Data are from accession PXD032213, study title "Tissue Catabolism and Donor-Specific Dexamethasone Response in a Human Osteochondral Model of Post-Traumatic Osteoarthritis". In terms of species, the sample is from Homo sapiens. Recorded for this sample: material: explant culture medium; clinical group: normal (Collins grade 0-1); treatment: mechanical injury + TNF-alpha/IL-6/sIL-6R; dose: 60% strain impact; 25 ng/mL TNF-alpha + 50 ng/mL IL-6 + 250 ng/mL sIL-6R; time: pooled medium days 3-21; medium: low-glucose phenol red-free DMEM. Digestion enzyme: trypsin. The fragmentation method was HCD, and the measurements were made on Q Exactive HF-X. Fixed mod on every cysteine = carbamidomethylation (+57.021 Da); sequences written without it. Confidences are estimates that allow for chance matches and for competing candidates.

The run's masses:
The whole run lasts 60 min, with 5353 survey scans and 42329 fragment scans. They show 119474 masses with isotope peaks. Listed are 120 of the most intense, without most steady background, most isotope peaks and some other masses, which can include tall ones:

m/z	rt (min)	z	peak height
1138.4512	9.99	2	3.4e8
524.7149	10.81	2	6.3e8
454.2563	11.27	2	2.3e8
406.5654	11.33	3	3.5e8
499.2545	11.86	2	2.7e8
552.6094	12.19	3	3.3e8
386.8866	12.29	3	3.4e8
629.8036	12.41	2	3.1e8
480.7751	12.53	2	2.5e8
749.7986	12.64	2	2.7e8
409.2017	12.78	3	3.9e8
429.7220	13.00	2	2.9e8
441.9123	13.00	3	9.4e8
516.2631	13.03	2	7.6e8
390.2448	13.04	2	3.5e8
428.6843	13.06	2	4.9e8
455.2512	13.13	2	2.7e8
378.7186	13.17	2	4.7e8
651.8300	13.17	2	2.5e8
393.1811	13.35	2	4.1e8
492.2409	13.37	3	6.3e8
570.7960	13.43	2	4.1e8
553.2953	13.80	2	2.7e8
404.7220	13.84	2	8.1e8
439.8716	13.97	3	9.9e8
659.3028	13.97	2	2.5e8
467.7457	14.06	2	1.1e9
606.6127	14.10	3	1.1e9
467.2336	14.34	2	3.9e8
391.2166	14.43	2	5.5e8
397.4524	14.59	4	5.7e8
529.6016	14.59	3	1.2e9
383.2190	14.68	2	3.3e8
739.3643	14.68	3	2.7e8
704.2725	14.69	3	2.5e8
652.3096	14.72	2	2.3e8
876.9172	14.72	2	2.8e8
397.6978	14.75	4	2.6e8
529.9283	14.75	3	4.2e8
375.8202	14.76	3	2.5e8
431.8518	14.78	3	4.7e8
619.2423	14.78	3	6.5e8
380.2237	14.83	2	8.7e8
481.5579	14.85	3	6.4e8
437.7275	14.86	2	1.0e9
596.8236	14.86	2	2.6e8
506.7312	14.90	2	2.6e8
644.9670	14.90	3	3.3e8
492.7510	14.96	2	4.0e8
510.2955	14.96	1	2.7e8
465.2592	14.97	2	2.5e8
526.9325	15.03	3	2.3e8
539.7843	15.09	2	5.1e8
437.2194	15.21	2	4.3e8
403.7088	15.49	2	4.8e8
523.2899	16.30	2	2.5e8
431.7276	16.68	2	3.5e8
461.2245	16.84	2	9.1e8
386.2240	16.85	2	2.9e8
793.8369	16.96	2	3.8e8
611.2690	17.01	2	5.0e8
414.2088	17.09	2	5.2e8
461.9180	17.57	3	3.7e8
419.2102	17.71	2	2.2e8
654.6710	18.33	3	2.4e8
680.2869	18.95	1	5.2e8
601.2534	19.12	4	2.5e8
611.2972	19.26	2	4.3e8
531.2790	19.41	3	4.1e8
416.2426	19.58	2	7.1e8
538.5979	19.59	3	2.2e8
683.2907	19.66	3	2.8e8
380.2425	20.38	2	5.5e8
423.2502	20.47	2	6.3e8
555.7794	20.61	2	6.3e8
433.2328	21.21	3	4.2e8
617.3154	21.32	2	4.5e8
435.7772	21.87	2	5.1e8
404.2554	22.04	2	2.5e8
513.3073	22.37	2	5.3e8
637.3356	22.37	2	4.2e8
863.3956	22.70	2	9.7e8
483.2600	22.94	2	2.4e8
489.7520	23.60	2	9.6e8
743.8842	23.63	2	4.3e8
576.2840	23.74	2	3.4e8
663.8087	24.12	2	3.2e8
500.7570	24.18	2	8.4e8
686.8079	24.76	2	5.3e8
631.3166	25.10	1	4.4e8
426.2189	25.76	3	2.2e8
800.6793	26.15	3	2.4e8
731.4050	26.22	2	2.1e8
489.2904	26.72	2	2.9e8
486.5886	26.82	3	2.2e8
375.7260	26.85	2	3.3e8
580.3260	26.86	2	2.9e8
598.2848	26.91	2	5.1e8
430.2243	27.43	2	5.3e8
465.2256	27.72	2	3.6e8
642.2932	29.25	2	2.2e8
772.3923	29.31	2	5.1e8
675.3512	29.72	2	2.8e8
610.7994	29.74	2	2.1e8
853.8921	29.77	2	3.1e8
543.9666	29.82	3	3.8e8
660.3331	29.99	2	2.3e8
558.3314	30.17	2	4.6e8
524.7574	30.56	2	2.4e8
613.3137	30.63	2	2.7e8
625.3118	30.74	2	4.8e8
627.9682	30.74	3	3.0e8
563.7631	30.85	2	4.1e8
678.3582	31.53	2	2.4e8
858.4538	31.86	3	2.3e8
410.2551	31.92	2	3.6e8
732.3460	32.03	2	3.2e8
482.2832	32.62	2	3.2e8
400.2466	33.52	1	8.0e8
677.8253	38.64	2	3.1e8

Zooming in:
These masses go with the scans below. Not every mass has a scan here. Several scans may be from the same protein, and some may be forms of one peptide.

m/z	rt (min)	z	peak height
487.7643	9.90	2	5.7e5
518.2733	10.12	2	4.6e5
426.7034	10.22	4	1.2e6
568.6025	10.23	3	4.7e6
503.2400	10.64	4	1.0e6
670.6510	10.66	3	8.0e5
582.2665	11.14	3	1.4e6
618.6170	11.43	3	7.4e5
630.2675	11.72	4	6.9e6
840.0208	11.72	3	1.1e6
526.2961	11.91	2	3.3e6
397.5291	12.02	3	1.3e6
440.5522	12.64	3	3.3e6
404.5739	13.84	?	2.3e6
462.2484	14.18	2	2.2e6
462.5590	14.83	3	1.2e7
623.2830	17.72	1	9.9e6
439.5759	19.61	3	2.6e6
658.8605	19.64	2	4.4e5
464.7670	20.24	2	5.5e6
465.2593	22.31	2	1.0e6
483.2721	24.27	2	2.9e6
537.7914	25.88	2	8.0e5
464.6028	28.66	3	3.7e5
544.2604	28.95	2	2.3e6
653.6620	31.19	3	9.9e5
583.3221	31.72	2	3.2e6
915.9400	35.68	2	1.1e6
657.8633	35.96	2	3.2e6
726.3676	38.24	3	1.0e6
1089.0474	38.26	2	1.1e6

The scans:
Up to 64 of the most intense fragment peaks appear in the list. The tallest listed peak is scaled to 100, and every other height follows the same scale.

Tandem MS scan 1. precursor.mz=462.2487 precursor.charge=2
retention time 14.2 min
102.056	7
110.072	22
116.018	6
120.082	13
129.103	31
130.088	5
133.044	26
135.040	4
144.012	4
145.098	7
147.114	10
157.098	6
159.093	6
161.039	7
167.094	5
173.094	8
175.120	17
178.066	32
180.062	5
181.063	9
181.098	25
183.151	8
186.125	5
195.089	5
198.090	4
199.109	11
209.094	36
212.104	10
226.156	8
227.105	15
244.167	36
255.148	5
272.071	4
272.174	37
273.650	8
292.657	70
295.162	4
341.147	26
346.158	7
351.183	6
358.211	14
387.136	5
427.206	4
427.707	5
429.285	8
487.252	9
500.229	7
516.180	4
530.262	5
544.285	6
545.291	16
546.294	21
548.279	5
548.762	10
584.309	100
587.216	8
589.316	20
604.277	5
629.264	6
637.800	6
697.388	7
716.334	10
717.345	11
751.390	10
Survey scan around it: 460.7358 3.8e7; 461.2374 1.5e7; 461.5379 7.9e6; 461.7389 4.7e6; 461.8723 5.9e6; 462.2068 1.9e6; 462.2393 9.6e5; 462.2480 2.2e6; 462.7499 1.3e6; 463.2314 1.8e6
Fragment annotation: y1 at 147.114, y2 at 244.167, y3 at 358.211, y4 at 487.252, y5 at 584.309, y5(2+) at 292.657, y6 at 697.388, b2 at 227.105, y1-18 at 129.103, y1-17 at 130.088, y2-18 at 226.156, b2-18 at 209.094, b5-18 at 548.279, a1 at 102.056, a2 at 199.109, int(PEN) at 341.147
Hits:
- EPIPENPK [near certain]

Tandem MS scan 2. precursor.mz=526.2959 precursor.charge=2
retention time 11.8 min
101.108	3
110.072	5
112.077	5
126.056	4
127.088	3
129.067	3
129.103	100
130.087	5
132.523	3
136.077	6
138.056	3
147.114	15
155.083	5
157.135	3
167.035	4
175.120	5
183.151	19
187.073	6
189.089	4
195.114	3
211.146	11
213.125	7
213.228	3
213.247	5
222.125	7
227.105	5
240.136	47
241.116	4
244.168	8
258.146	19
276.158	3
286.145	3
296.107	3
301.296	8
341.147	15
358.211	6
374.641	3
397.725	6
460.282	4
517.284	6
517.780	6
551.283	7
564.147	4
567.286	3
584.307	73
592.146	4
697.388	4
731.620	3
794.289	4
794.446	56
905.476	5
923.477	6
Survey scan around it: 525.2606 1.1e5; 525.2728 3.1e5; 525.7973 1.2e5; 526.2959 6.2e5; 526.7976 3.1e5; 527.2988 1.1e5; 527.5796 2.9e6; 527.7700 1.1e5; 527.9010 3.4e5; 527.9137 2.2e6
Relative to scan 1, this peptide measures about 128.09 Da heavier. The peaks in common include that scan's y1, y2, y3, y5 and y6.
Fragment annotation: y1 at 147.114, y2 at 244.168, y3 at 358.211, y5 at 584.307, y6 at 697.388, y7 at 794.446, y7(2+) at 397.725, y8 at 923.477, b2 at 258.146, b8 at 905.476, y1-18 at 129.103, y1-17 at 130.087, y5-17 at 567.286, b2-18 at 240.136, b2-17 at 241.116, a1 at 101.108, parent-18(2+) at 517.284, parent-17(2+) at 517.780, int(PI-28) at 183.151, int(PI) at 211.146, int(EP) at 227.105, int(PEN) at 341.147, int(PIPEN) at 551.283
Hits:
- KEPIPENPK [near certain]

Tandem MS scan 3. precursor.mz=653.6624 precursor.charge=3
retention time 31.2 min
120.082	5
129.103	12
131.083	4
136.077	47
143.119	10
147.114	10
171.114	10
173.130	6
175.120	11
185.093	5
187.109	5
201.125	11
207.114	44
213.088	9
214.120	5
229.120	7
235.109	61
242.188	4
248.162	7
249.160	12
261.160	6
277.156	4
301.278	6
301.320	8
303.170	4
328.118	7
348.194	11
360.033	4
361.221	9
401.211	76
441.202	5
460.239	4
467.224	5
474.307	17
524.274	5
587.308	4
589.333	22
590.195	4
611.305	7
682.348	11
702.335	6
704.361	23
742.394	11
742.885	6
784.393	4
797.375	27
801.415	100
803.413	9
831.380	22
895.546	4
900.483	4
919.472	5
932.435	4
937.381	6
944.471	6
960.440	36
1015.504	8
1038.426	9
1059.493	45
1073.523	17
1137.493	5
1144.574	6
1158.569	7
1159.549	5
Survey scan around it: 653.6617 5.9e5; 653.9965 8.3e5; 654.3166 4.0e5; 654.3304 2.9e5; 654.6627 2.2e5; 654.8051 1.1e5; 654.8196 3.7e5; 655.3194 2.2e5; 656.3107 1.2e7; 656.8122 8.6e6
Fragment annotation: y1 at 175.120, y3 at 361.221, y4 at 474.307, y5 at 589.333, y6 at 704.361, y7 at 801.415, y7(2+) at 401.211, y8 at 900.483, y9 at 1015.504, b2 at 242.188, b5 at 587.308, b6 at 702.335, b7 at 831.380, b8 at 944.471, b9 at 1059.493, b10 at 1158.569, y7-17 at 784.393, int(IS-28) at 173.130, int(PD-28) at 185.093, int(SV) at 187.109, int(IS) at 201.125, int(PD) at 213.088, int(LD) at 229.120, int(PDD) at 328.118, int(PDDI) at 441.202
Hits:
- KISEEDELDVPDDISVR [near certain]
Probable co-eluting peptide: YALYDASFETK [z=2] - y1 at 147.114, b2 at 235.109, y2 at 248.162, b3 at 348.194, y4 at 524.274, y5 at 611.305, y6 at 682.348, y7 at 797.375, y8 at 960.440, y9 at 1073.523

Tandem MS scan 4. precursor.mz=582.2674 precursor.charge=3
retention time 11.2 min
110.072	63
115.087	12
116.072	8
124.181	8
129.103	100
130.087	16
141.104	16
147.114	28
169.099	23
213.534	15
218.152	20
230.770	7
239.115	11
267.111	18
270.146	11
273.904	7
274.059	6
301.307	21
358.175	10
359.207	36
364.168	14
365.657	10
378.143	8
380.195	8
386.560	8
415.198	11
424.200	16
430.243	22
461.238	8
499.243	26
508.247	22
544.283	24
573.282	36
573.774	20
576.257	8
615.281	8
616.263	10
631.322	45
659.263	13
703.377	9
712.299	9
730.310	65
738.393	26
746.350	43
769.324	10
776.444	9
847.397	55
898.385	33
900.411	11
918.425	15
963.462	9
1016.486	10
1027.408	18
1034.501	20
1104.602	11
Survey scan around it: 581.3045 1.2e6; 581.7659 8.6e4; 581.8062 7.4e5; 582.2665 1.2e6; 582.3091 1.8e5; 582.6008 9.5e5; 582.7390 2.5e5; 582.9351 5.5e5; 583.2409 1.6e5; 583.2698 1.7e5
Fragment annotation: y3 at 359.207, y4 at 430.243, y5 at 544.283, y6 at 631.322, y7 at 746.350, y8 at 847.397, y8(2+) at 424.200, y9 at 918.425, y10(2+) at 508.247, b4 at 358.175, b5 at 415.198, b7 at 659.263, b8 at 730.310, b8(2+) at 365.657, b10 at 898.385, y9-18 at 900.411, y10-18(2+) at 499.243, b8-18 at 712.299, parent-18(3+) at 576.257, int(AP-28) at 141.104, int(AP) at 169.099, int(PAT) at 270.146
Hits:
- GGKDGEDAPATN(deam)SNAPSR [near certain]

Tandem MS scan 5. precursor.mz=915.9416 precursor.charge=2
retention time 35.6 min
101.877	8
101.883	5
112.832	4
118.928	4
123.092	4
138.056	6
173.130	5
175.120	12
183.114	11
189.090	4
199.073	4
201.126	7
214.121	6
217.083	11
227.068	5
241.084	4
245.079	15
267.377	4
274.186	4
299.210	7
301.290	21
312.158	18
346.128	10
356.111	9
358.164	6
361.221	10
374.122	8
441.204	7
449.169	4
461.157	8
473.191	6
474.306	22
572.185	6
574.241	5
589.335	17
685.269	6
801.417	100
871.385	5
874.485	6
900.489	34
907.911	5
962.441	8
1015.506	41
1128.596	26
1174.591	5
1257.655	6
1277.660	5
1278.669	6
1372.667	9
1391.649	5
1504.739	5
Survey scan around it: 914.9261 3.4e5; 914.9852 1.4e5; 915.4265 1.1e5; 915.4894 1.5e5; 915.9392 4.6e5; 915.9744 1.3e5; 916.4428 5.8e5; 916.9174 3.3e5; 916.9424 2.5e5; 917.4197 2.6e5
Relative to scan 3, the neutral mass is about 128.10 Da lighter. Recurring here: scan 3's y1, y3, y4, y5, y7, y8 and y9. Moved by the same mass: scan 3's b6 to 574.241 (b5 here).
Fragment annotation: y1 at 175.120, y2 at 274.186, y3 at 361.221, y4 at 474.306, y5 at 589.335, y7 at 801.417, y8 at 900.489, y9 at 1015.506, y10 at 1128.596, y11 at 1257.655, y12 at 1372.667, b2 at 201.126, b5 at 574.241, b2-18 at 183.114, b3-18 at 312.158, b4-18 at 441.204, b6-18 at 685.269, a2 at 173.130, int(SE-18) at 199.073, int(SE) at 217.083, int(ED-18) at 227.068, int(ED) at 245.079, int(SEE) at 346.128, int(EED-18) at 356.111, int(DEL) at 358.164, int(EED) at 374.122, int(SEED) at 461.157, int(DELD) at 473.191
Hits:
- ISEEDELDVPDDISVR [near certain]

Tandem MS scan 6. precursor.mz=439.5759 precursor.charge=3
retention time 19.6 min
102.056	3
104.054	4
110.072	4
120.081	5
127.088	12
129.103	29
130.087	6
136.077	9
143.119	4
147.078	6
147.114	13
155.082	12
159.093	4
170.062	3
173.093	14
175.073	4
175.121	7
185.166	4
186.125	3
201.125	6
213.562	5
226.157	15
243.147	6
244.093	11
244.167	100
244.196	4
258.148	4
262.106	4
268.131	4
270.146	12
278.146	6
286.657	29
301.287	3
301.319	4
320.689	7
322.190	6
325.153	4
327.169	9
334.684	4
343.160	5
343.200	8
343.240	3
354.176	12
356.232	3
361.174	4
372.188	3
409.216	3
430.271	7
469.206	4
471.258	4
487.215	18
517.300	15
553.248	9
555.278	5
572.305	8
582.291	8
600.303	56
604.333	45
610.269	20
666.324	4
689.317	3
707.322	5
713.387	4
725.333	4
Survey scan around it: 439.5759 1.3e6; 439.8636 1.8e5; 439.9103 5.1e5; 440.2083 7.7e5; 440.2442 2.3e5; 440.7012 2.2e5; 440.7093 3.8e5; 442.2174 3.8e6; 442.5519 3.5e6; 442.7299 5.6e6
Fragment annotation: y1 at 147.114, y2 at 244.167, y3 at 343.240, y4 at 430.271, y5 at 517.300, y6 at 604.333, b3 at 243.147, b4 at 372.188, b5 at 487.215, b6 at 600.303, b7 at 713.387, y1-18 at 129.103, y1-17 at 130.087, y2-18 at 226.157, b4-18 at 354.176, b5-18 at 469.206, b6-18 at 582.291, a6 at 572.305, int(SS-28) at 147.078, int(SS) at 175.073, int(GK) at 186.125, int(LS) at 201.125, int(SSS-18) at 244.093, int(KE) at 258.148, int(SSS) at 262.106, int(SSSV) at 361.174, immonium E at 102.056
Hits:
- GGKEDLLSSSVPK [near certain]

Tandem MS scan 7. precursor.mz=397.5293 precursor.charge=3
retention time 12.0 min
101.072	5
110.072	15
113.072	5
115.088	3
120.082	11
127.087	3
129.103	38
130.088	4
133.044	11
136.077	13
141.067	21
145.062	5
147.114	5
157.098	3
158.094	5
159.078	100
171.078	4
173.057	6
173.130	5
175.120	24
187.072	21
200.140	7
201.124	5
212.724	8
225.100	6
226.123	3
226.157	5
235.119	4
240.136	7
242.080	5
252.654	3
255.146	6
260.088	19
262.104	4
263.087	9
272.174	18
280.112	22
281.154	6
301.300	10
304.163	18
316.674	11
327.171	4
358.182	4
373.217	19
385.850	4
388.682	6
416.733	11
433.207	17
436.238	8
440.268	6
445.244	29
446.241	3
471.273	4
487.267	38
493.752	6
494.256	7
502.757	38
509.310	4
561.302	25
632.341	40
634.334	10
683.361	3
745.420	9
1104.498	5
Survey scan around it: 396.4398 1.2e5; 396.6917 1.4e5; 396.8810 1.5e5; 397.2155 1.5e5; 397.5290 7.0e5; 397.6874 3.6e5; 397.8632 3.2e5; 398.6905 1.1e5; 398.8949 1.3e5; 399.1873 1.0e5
Fragment annotation: y1 at 175.120, y2 at 304.163, y3 at 433.207, y4 at 561.302, y4(2+) at 281.154, y5 at 632.341, y5(2+) at 316.674, y6 at 745.420, y6(2+) at 373.217, y7(2+) at 416.733, y8(2+) at 445.244, y9(2+) at 502.757, b2 at 187.072, y1-17 at 158.094, y8-18(2+) at 436.238, y9-18(2+) at 493.752, a2 at 159.078, int(GS) at 145.062, int(DG) at 173.057, int(SL-28) at 173.130, int(AK) at 200.140, int(SL) at 201.124, int(DGS-18) at 242.080, int(DGS) at 260.088, y9-18(2+) M+1 at 494.256
Hits:
- DADGSLAKEER [near certain]

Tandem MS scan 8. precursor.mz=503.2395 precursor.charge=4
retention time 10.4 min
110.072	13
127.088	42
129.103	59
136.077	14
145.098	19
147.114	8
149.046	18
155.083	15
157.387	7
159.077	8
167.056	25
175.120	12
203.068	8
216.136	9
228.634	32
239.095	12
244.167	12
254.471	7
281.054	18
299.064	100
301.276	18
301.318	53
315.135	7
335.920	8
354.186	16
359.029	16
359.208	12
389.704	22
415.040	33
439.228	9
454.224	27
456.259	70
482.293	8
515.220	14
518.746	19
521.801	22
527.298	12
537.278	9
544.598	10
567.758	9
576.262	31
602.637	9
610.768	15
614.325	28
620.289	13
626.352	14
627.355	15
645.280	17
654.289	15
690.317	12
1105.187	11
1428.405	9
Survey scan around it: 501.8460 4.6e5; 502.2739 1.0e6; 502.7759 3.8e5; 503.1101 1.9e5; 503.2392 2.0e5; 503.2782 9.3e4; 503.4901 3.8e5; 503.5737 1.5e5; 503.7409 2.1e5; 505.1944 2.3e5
Fragment annotation: y1 at 175.120, y3 at 359.208, y4 at 456.259, y4(2+) at 228.634, y5 at 527.298, y6 at 614.325, b7(2+) at 354.186, b8(2+) at 389.704, b9(2+) at 454.224, b10(2+) at 518.746, b11(2+) at 576.262, y4-17 at 439.228, b12-18(2+) at 610.768, b13-18(2+) at 654.289, immonium H at 110.072
Hits:
- RTPHSGAAEEDSSASAPPSR [near certain]

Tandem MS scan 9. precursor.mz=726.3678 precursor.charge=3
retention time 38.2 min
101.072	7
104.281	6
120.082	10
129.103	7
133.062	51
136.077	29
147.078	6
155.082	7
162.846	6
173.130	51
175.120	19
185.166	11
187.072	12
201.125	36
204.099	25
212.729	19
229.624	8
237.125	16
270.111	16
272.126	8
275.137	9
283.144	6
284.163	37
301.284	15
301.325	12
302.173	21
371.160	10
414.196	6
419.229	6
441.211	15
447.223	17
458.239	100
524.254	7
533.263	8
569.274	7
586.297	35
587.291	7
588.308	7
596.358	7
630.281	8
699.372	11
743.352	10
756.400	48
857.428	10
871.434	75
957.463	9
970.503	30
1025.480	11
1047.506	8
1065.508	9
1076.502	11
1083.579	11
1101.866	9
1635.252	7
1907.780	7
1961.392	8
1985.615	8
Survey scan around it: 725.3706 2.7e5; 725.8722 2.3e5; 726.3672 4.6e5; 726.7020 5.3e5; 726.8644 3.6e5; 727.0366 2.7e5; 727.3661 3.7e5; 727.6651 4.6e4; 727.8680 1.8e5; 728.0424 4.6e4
Fragment annotation: y1 at 175.120, y4 at 458.239, y4(2+) at 229.624, y5 at 586.297, y7 at 756.400, y8 at 871.434, y9 at 970.503, y10 at 1083.579, b2 at 201.125, b3 at 302.173, y4-17 at 441.211, y5-17 at 569.274, b3-18 at 284.163, b4-18 at 447.223, b11-18 at 1076.502, a2 at 173.130, int(PG) at 155.082, int(GE) at 187.072, int(PGD) at 270.111, int(VDG) at 272.126, int(QPG) at 283.144, int(PGDT) at 371.160, immonium Q at 101.072, immonium Y at 136.077
Hits:
- SLTYPGDTTSALVDGLQPGER [near certain]

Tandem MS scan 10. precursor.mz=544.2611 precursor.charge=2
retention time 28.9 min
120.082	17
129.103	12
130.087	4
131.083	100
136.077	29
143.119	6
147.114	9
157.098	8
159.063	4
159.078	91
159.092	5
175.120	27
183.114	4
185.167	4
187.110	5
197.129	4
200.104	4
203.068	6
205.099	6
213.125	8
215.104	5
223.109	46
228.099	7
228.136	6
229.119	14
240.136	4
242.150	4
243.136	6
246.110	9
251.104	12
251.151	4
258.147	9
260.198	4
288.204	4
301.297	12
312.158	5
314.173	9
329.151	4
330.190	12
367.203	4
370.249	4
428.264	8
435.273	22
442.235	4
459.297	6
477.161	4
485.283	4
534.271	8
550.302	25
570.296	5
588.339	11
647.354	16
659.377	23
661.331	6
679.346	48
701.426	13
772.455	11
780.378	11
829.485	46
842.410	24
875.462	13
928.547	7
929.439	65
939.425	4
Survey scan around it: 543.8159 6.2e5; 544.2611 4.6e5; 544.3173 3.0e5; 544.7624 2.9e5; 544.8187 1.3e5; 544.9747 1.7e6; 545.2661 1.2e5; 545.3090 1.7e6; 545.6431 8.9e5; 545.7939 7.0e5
Fragment annotation: y1 at 175.120, y2 at 288.204, y3 at 435.273, y4 at 550.302, y5 at 679.346, y6 at 842.410, y7 at 929.439, b2 at 159.078, b3 at 246.110, y5-18 at 661.331, b3-18 at 228.099, a2 at 131.083, int(SY-28) at 223.109, int(SY) at 251.104, immonium F at 120.082, immonium Y at 136.077
Hits:
- SASYEDFIR [near certain]

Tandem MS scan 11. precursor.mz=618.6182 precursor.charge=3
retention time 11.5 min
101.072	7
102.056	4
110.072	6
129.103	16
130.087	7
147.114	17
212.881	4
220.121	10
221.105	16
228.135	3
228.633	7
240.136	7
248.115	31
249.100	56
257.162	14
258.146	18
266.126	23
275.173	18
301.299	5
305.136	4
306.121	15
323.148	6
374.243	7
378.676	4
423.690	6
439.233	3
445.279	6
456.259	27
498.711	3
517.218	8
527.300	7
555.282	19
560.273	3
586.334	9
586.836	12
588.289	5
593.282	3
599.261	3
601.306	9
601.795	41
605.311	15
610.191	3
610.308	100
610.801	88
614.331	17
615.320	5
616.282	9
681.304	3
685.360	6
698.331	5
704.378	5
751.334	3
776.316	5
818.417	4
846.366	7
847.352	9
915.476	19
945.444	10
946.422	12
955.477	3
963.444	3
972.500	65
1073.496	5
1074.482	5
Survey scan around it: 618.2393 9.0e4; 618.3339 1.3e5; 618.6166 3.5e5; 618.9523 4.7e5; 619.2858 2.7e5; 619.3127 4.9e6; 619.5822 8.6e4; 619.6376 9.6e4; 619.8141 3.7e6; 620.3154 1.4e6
Against scan 8, the neutral mass is about 156.10 Da lighter. Shared peaks include scan 8's y4, y4(2+), y5 and y6.
Fragment annotation: y4 at 456.259, y4(2+) at 228.633, y5 at 527.300, y6 at 614.331, y7 at 685.360, b8 at 751.334, y4-17 at 439.233, y4-17(2+) at 220.121, immonium E at 102.056, immonium H at 110.072
Hits:
- TPHSGAAEEDSSASAPPSR [very likely]
Probable co-eluting peptide: QHGPNVCAVQK [z=2] - y1 at 147.114, b2 at 266.126, y2 at 275.173, b3 at 323.148, y3 at 374.243, y4 at 445.279, y5 at 605.311, y6 at 704.378, y8 at 915.476, y9 at 972.500

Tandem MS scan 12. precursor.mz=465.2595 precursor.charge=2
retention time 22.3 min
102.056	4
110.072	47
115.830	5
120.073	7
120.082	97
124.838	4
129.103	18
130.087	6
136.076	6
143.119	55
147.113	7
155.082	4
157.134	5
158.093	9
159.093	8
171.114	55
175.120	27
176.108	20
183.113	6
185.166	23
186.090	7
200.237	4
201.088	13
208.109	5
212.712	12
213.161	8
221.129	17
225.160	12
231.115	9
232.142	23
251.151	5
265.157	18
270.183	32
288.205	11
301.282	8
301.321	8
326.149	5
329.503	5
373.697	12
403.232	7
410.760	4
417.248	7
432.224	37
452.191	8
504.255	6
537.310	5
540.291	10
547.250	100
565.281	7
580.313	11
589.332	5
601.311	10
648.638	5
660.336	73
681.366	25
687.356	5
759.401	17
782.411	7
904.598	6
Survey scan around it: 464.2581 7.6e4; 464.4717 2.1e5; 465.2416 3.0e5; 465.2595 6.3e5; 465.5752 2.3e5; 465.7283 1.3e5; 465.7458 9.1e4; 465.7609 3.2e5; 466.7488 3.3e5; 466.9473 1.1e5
Fragment annotation: y1 at 175.120, y2 at 232.142, y4 at 432.224, y5 at 547.250, y6 at 660.336, y7 at 759.401, b2 at 171.114, b3 at 270.183, y1-17 at 158.093, a2 at 143.119, int(LV-28) at 185.166, int(AE) at 201.088, int(LV) at 213.161, immonium E at 102.056
Hits:
- GLVLN(deam)AEGR [near certain]

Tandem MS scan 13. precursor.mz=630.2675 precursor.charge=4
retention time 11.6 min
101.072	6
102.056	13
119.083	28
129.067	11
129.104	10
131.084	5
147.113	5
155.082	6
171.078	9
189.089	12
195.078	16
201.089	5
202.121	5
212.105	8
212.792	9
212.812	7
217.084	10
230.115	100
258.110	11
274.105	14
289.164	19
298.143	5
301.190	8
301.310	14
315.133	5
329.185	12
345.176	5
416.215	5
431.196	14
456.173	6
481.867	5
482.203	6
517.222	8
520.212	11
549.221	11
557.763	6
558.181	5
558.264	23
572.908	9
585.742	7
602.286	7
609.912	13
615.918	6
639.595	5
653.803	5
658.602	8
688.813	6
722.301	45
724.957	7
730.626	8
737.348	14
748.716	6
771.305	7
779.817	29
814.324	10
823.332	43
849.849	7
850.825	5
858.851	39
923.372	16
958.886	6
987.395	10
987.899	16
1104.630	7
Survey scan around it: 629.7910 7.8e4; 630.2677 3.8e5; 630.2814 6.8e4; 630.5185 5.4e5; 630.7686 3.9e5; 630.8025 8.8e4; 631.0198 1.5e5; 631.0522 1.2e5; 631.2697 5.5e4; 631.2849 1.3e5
Fragment annotation: y3 at 289.164, y6(2+) at 345.176, y8(2+) at 431.196, y10(2+) at 517.222, y11(2+) at 585.742, y14(2+) at 722.301, y14(3+) at 481.867, y15(2+) at 779.817, y15(3+) at 520.212, y16(2+) at 823.332, y16(3+) at 549.221, y17(2+) at 858.851, y17(3+) at 572.908, y18(2+) at 923.372, y18(3+) at 615.918, y19(2+) at 958.886, y19(3+) at 639.595, y20(2+) at 987.395, y20(3+) at 658.602, y22(3+) at 730.626, b2 at 230.115, b3 at 329.185, b4 at 416.215, b6 at 602.286, y15-17(2+) at 771.305, y16-18(2+) at 814.324, y17-18(2+) at 849.849, b2-18 at 212.105, a2 at 202.121, a3 at 301.190, int(GA) at 129.067, int(SE-28) at 189.089, int(AE) at 201.089, int(SE) at 217.084, int(EGA) at 258.110, int(SEG) at 274.105, immonium Q at 101.072, immonium E at 102.056, y14(3+) M+1 at 482.203, y20(2+) M+1 at 987.899
Hits:
- TQVSEGAEASDGESHGDGDREDGGR [near certain]

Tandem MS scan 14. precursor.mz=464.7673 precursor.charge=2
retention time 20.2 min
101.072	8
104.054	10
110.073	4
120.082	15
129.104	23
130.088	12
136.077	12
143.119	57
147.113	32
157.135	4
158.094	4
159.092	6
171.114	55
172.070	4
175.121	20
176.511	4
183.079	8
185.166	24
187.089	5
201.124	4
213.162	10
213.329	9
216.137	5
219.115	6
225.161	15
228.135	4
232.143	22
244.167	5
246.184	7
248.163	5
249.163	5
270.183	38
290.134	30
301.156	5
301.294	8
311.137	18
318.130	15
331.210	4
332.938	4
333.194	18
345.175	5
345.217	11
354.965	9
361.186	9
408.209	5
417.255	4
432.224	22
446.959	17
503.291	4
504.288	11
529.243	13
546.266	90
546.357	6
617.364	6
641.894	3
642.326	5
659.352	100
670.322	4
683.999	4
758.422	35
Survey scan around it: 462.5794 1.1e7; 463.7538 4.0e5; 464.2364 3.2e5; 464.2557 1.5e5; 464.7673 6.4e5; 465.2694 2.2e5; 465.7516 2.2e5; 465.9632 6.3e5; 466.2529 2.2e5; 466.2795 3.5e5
Compared with scan 12, this peptide measures about 0.98 Da lighter. Shared peaks include that scan's b2, b3, y1, y2 and y4. Moved by the same mass: that scan's y5 to 546.266, y6 to 659.352, y7 to 758.422.
Fragment annotation: y1 at 175.121, y2 at 232.143, y3 at 361.186, y4 at 432.224, y5 at 546.266, y6 at 659.352, y7 at 758.422, b2 at 171.114, b3 at 270.183, y1-17 at 158.094, y5-17 at 529.243, y6-17 at 642.326, a2 at 143.119, int(LV-28) at 185.166, int(LV) at 213.162, int(LN) at 228.135
Hits:
- GLVLNAEGR [near certain]

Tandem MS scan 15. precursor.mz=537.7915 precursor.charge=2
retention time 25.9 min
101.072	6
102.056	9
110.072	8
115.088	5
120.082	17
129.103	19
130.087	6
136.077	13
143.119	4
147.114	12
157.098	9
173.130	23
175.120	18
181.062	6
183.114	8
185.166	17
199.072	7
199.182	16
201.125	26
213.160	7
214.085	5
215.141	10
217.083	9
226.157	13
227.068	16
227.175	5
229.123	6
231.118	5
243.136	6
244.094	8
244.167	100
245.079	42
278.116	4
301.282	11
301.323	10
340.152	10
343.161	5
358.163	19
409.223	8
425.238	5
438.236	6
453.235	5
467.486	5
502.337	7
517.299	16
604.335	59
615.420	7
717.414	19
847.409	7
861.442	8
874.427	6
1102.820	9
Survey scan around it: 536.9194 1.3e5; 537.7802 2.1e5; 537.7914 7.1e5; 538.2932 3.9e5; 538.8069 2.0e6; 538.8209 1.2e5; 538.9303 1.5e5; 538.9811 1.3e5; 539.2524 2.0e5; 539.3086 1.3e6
Relative to scan 6, the neutral mass is about 242.14 Da lighter. Shared peaks include scan 6's y1, y2, y5 and y6. Moved by the same mass: that scan's b5 to 245.079 (b2 here), b6 to 358.163 (b3 here).
Fragment annotation: y1 at 147.114, y2 at 244.167, y5 at 517.299, y6 at 604.335, y7 at 717.414, b2 at 245.079, b3 at 358.163, y1-18 at 129.103, y1-17 at 130.087, y2-18 at 226.157, b2-18 at 227.068, b3-18 at 340.152, b4-18 at 453.235, a1 at 102.056, a2 at 217.083, int(LS-28) at 173.130, int(LS-18) at 183.114, int(LL-28) at 199.182, int(LS) at 201.125, int(LL) at 227.175
Hits:
- EDLLSSSVPK [near certain]

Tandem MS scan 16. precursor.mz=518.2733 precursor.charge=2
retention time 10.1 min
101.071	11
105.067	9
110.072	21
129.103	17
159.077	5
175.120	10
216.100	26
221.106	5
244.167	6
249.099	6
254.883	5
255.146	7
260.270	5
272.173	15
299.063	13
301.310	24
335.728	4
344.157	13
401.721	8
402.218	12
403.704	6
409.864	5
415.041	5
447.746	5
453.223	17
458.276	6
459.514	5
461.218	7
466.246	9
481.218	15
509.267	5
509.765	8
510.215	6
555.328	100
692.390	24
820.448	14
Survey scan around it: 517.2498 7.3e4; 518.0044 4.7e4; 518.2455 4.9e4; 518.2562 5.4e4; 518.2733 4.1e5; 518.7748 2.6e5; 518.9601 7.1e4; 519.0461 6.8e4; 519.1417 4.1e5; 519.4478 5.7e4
Fragment annotation: y1 at 175.120, y2 at 272.173, y4 at 458.276, y5 at 555.328, y6 at 692.390, y7 at 820.448, b2 at 216.100, b3 at 344.157, b4 at 481.218, y2-17 at 255.146, y7-18(2+) at 401.721, y7-17(2+) at 402.218, y8-17(2+) at 466.246, a4 at 453.223, parent-18(2+) at 509.267, parent-17(2+) at 509.765, immonium Q at 101.071, immonium H at 110.072
Hits:
- SQQHPSVPR [near certain]

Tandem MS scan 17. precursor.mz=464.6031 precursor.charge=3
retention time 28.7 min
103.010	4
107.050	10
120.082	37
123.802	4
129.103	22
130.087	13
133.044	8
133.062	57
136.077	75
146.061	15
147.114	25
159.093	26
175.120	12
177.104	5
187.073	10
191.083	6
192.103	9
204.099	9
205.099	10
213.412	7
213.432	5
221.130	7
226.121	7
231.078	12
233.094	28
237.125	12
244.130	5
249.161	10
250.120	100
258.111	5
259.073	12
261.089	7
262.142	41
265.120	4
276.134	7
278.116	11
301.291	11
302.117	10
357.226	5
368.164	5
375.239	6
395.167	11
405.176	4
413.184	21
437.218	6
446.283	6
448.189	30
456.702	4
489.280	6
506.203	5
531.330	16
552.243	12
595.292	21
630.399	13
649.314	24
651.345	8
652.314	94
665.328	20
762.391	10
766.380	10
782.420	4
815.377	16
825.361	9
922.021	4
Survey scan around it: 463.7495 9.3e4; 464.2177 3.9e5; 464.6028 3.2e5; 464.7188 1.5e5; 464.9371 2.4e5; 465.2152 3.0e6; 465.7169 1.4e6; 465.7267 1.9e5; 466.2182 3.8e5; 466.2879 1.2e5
Fragment annotation: y1 at 175.120, y4 at 489.280, y5 at 649.314, y6 at 762.391, b3 at 375.239, b5 at 531.330, b6 at 630.399, b3-18 at 357.226, immonium F at 120.082, immonium C(cam) at 133.044
Hits:
- KFVGVVLCNSLR [very likely]
Probable co-eluting peptide: YTLDFDR [z=2] - b2 at 265.120, y3 at 437.218, y4 at 552.243, y5 at 665.328, y6 at 766.380

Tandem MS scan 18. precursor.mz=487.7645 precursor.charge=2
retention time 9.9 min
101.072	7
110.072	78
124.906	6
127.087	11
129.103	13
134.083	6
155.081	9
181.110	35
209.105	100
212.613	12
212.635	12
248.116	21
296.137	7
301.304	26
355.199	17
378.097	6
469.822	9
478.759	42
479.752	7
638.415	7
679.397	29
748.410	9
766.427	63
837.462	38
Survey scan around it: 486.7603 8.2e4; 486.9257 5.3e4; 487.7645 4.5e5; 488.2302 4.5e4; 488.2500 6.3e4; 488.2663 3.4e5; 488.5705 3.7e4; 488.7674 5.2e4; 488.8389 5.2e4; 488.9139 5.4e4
Fragment annotation: y4 at 355.199, y7 at 679.397, y8 at 766.427, y9 at 837.462, b2 at 209.105, b3 at 296.137, y8-18 at 748.410, a2 at 181.110, parent-18(2+) at 478.759, immonium H at 110.072
Hits:
- HASPARPPAA [likely]

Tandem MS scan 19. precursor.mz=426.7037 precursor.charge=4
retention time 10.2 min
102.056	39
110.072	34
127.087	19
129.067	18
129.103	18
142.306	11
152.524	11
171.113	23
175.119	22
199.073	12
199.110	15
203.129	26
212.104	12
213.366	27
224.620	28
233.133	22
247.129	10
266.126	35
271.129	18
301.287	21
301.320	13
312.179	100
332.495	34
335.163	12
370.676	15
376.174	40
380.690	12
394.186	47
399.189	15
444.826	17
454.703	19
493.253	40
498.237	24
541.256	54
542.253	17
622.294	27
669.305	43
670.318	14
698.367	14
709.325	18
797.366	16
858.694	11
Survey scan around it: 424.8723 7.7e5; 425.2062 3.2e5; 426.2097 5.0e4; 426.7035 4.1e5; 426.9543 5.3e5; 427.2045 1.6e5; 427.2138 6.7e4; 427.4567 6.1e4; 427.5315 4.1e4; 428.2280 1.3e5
Fragment annotation: y1 at 175.119, y2 at 312.179, y5 at 541.256, y5(2+) at 271.129, y7 at 669.305, y7(2+) at 335.163, y8(2+) at 370.676, y9 at 797.366, y9(2+) at 399.189, y11(2+) at 498.237, y11(3+) at 332.495, b2 at 266.126, b3 at 394.186, b4 at 493.253, b4(2+) at 247.129, b5 at 622.294, b6 at 709.325, b3-18 at 376.174, int(GA) at 129.067, int(PT-28) at 171.113, int(PT) at 199.110, immonium E at 102.056, immonium H at 110.072
Hits:
- HQQVESPTGAGAGGDHR [near certain]

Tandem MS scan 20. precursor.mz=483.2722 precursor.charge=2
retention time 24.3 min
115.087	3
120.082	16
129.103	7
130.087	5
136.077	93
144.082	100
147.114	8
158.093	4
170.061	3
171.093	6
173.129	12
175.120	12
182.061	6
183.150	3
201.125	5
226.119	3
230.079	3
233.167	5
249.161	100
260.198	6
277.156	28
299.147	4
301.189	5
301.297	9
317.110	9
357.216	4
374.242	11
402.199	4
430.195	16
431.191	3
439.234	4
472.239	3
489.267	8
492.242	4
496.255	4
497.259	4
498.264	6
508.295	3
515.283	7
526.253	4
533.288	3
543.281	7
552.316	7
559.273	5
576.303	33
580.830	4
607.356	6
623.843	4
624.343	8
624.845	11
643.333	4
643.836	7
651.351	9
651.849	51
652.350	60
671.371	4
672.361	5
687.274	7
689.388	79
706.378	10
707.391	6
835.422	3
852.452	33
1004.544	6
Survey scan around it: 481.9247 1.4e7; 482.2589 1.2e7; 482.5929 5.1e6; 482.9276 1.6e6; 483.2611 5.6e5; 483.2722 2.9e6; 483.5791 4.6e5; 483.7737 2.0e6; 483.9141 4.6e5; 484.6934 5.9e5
Fragment annotation: y1 at 147.114, y2 at 260.198, y3 at 374.242, y4 at 489.267, y5 at 576.303, y6 at 689.388, y7 at 852.452, b2 at 277.156, y1-18 at 129.103, y1-17 at 130.087, y3-17 at 357.216, y4-17 at 472.239, y5-17 at 559.273, y6-18 at 671.371, y6-17 at 672.361, y7-17 at 835.422, a2 at 249.161, int(LS-28) at 173.129, int(LS) at 201.125, int(DN) at 230.079, int(SDN) at 317.110, int(LSDN) at 430.195, immonium Y at 136.077
Hits:
- IYLSDNLK [near certain]

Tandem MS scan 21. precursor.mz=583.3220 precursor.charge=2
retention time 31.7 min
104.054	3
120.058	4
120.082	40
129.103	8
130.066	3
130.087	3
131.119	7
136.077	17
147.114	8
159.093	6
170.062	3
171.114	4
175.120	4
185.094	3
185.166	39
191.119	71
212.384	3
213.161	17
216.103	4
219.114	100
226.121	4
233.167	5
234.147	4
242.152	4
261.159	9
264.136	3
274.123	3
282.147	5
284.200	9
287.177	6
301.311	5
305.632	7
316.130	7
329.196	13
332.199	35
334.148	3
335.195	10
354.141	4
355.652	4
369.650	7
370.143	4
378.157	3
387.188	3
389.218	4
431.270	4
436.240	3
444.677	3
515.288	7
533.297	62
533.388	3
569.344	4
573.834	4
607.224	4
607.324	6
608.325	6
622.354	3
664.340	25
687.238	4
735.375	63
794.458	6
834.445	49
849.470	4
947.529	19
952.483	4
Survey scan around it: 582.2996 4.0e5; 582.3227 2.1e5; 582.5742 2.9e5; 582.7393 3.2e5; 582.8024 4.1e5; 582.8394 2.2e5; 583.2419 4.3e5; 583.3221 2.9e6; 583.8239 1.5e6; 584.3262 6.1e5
Fragment annotation: y1 at 147.114, y2 at 234.147, y3 at 335.195, y4 at 436.240, y5 at 533.297, y6 at 664.340, y7 at 735.375, y8 at 834.445, y9 at 947.529, b2 at 219.114, b3 at 332.199, b4 at 431.270, y1-18 at 129.103, y1-17 at 130.087, y5-18 at 515.288, a2 at 191.119, int(VA) at 171.114, int(IV-28) at 185.166, int(IV) at 213.161, int(IVA) at 284.200, int(PTTS) at 387.188, immonium M at 104.054, immonium F at 120.082
Hits:
- AFIVAMPTTSK [near certain]

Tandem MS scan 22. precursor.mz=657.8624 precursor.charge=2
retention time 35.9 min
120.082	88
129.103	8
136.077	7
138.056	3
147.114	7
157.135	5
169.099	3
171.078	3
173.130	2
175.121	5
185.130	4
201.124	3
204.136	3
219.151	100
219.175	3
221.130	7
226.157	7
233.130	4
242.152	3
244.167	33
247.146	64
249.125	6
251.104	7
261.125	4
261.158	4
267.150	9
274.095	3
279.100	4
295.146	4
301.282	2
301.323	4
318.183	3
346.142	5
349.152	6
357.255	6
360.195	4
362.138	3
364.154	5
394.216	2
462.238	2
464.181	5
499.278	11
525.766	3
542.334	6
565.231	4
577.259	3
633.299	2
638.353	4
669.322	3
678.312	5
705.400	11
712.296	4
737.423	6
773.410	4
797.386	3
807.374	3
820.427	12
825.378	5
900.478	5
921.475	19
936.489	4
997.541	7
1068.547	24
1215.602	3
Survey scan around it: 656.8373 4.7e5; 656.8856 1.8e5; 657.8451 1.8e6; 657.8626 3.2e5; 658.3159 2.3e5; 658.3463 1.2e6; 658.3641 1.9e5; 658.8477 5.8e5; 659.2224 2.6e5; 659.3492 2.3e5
Fragment annotation: y1 at 147.114, y2 at 261.158, y5 at 638.353, y6 at 737.423, y7 at 900.478, y8 at 997.541, y8(2+) at 499.278, b2 at 247.146, b3 at 318.183, y1-18 at 129.103, a2 at 219.151, int(AP) at 169.099, int(VT-28) at 173.130, int(VT) at 201.124, int(PY-28) at 233.130, int(PY) at 261.125, int(PYV) at 360.195, immonium F at 120.082, immonium Y at 136.077
Hits:
- FVAPYVTYLNK [near certain]
Probable co-eluting peptide: VFFTDYGQIPK [z=2] - y2 at 244.167, b3 at 394.216, y5 at 542.334, y6 at 705.400, y7 at 820.427, y8 at 921.475, y9 at 1068.547

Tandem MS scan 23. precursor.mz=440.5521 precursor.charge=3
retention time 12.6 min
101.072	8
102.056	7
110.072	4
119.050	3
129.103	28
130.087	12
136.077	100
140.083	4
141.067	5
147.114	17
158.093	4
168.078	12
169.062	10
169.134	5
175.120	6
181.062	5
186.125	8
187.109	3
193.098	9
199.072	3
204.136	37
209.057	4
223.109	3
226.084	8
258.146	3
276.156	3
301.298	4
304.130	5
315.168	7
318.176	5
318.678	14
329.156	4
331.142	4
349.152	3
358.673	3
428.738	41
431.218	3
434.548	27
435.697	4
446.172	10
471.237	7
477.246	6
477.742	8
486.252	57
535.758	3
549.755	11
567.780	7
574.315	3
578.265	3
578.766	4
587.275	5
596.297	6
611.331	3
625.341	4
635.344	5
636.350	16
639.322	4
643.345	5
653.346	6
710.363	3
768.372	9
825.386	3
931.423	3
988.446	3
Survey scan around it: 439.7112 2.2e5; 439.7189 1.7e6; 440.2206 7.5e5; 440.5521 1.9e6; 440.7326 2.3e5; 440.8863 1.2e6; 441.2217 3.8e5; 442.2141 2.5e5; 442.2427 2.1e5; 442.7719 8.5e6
Fragment annotation: y1 at 147.114, y2 at 204.136, y6 at 643.345, y8(2+) at 428.738, y9(2+) at 486.252, y10(2+) at 567.780, y11(2+) at 596.297, b3 at 349.152, b11(2+) at 587.275, y1-18 at 129.103, y1-17 at 130.087, y2-18 at 186.125, y2-17 at 187.109, y3-18 at 315.168, y6-18 at 625.341, y9-18(2+) at 477.246, y9-17(2+) at 477.742, b2-18 at 168.078, b2-17 at 169.062, b3-18 at 331.142, b4-18 at 446.172, b8-18(2+) at 435.697, b10-18(2+) at 549.755, b11-18(2+) at 578.265, a1 at 101.072, a2 at 158.093, parent-18(3+) at 434.548, int(N(deam)GR) at 329.156, immonium E at 102.056, immonium Y at 136.077, b11-18(2+) M+1 at 578.766
Hits:
- QGYN(deam)GRPNVEGK [near certain]

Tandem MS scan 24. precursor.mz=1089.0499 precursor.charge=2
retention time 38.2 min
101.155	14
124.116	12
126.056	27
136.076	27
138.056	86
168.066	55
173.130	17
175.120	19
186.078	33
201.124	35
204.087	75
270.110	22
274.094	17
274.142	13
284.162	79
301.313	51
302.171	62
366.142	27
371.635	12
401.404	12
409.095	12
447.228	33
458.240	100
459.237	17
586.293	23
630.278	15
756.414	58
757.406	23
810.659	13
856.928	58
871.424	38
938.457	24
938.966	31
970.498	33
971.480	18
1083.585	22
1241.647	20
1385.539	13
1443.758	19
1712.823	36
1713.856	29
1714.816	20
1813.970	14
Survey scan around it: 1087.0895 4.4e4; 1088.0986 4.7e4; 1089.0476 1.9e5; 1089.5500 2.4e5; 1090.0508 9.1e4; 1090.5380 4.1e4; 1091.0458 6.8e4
The same neutral mass as scan 9, in a different charge state and at about the same time. Recurring here: scan 9's b3, y1, y4, y5, y7, y8, y9 and y10.
Fragment annotation: y1 at 175.120, y4 at 458.240, y5 at 586.293, y7 at 756.414, y8 at 871.424, y9 at 970.498, y10 at 1083.585, y12 at 1241.647, y14 at 1443.758, y17 at 1712.823, y17(2+) at 856.928, y18(2+) at 938.457, b2 at 201.124, b3 at 302.171, b3-18 at 284.162, b4-18 at 447.228, a2 at 173.130, int(PGD) at 270.110, immonium Y at 136.076, y18(2+) M+1 at 938.966
Hits:
- SLTYPGDTTSALVDGLQPGER [near certain]

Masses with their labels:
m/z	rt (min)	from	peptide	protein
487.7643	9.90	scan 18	HASPARPPAA (uncertain)	FNDC1, if the peptide is right
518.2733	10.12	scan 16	SQQHPSVPR	FNDC1
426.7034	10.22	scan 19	HQQVESPTGAGAGGDHR	FNDC1
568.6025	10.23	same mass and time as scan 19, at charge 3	HQQVESPTGAGAGGDHR	FNDC1
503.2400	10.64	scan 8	RTPHSGAAEEDSSASAPPSR	FNDC1
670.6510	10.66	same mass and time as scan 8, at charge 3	RTPHSGAAEEDSSASAPPSR	FNDC1
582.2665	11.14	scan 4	GGKDGEDAPATN(deam)SNAPSR	FNDC1
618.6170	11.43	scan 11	TPHSGAAEEDSSASAPPSR	FNDC1
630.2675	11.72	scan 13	TQVSEGAEASDGESHGDGDREDGGR	FNDC1
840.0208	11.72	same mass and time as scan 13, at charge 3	TQVSEGAEASDGESHGDGDREDGGR	FNDC1
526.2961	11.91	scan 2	KEPIPENPK	FNDC1
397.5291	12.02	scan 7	DADGSLAKEER	FNDC1
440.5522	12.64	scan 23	QGYN(deam)GRPNVEGK	FNDC1
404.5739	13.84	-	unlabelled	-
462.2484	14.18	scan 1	EPIPENPK	FNDC1
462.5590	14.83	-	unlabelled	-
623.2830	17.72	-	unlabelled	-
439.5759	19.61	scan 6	GGKEDLLSSSVPK	FNDC1
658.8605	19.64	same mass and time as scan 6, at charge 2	GGKEDLLSSSVPK	FNDC1
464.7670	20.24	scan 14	GLVLNAEGR	FNDC1
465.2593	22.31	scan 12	GLVLN(deam)AEGR	FNDC1
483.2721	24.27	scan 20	IYLSDNLK	FNDC1
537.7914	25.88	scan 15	EDLLSSSVPK	FNDC1
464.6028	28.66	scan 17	KFVGVVLCNSLR	FNDC1
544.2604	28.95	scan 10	SASYEDFIR	FNDC1
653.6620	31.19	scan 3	KISEEDELDVPDDISVR	FNDC1
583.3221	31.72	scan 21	AFIVAMPTTSK	FNDC1
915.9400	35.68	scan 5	ISEEDELDVPDDISVR	FNDC1
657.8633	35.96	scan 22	FVAPYVTYLNK	FNDC1
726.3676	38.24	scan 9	SLTYPGDTTSALVDGLQPGER	FNDC1
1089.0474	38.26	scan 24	SLTYPGDTTSALVDGLQPGER	FNDC1

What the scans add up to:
- Scans 1, 2, 3, 4, 5, 6, 7, 8, 9, 10, 11, 12, 13, 14, 15, 16, 17, 19, 20, 21, 22, 23 and 24: 21 peptides of Fibronectin type III domain-containing protein 1 (FNDC1, Q4ZHG4). These scans cover residues 253-269, 410-430, 449-459, 699-718, 743-760, 775-799, 922-930, 986-994, 1110-1126, 1190-1202, 1214-1224, 1322-1333, 1363-1371, 1610-1620, 1694-1702, 1794-1805 and 1808-1815 of its 1894 residues. Scan 18 may belong here too.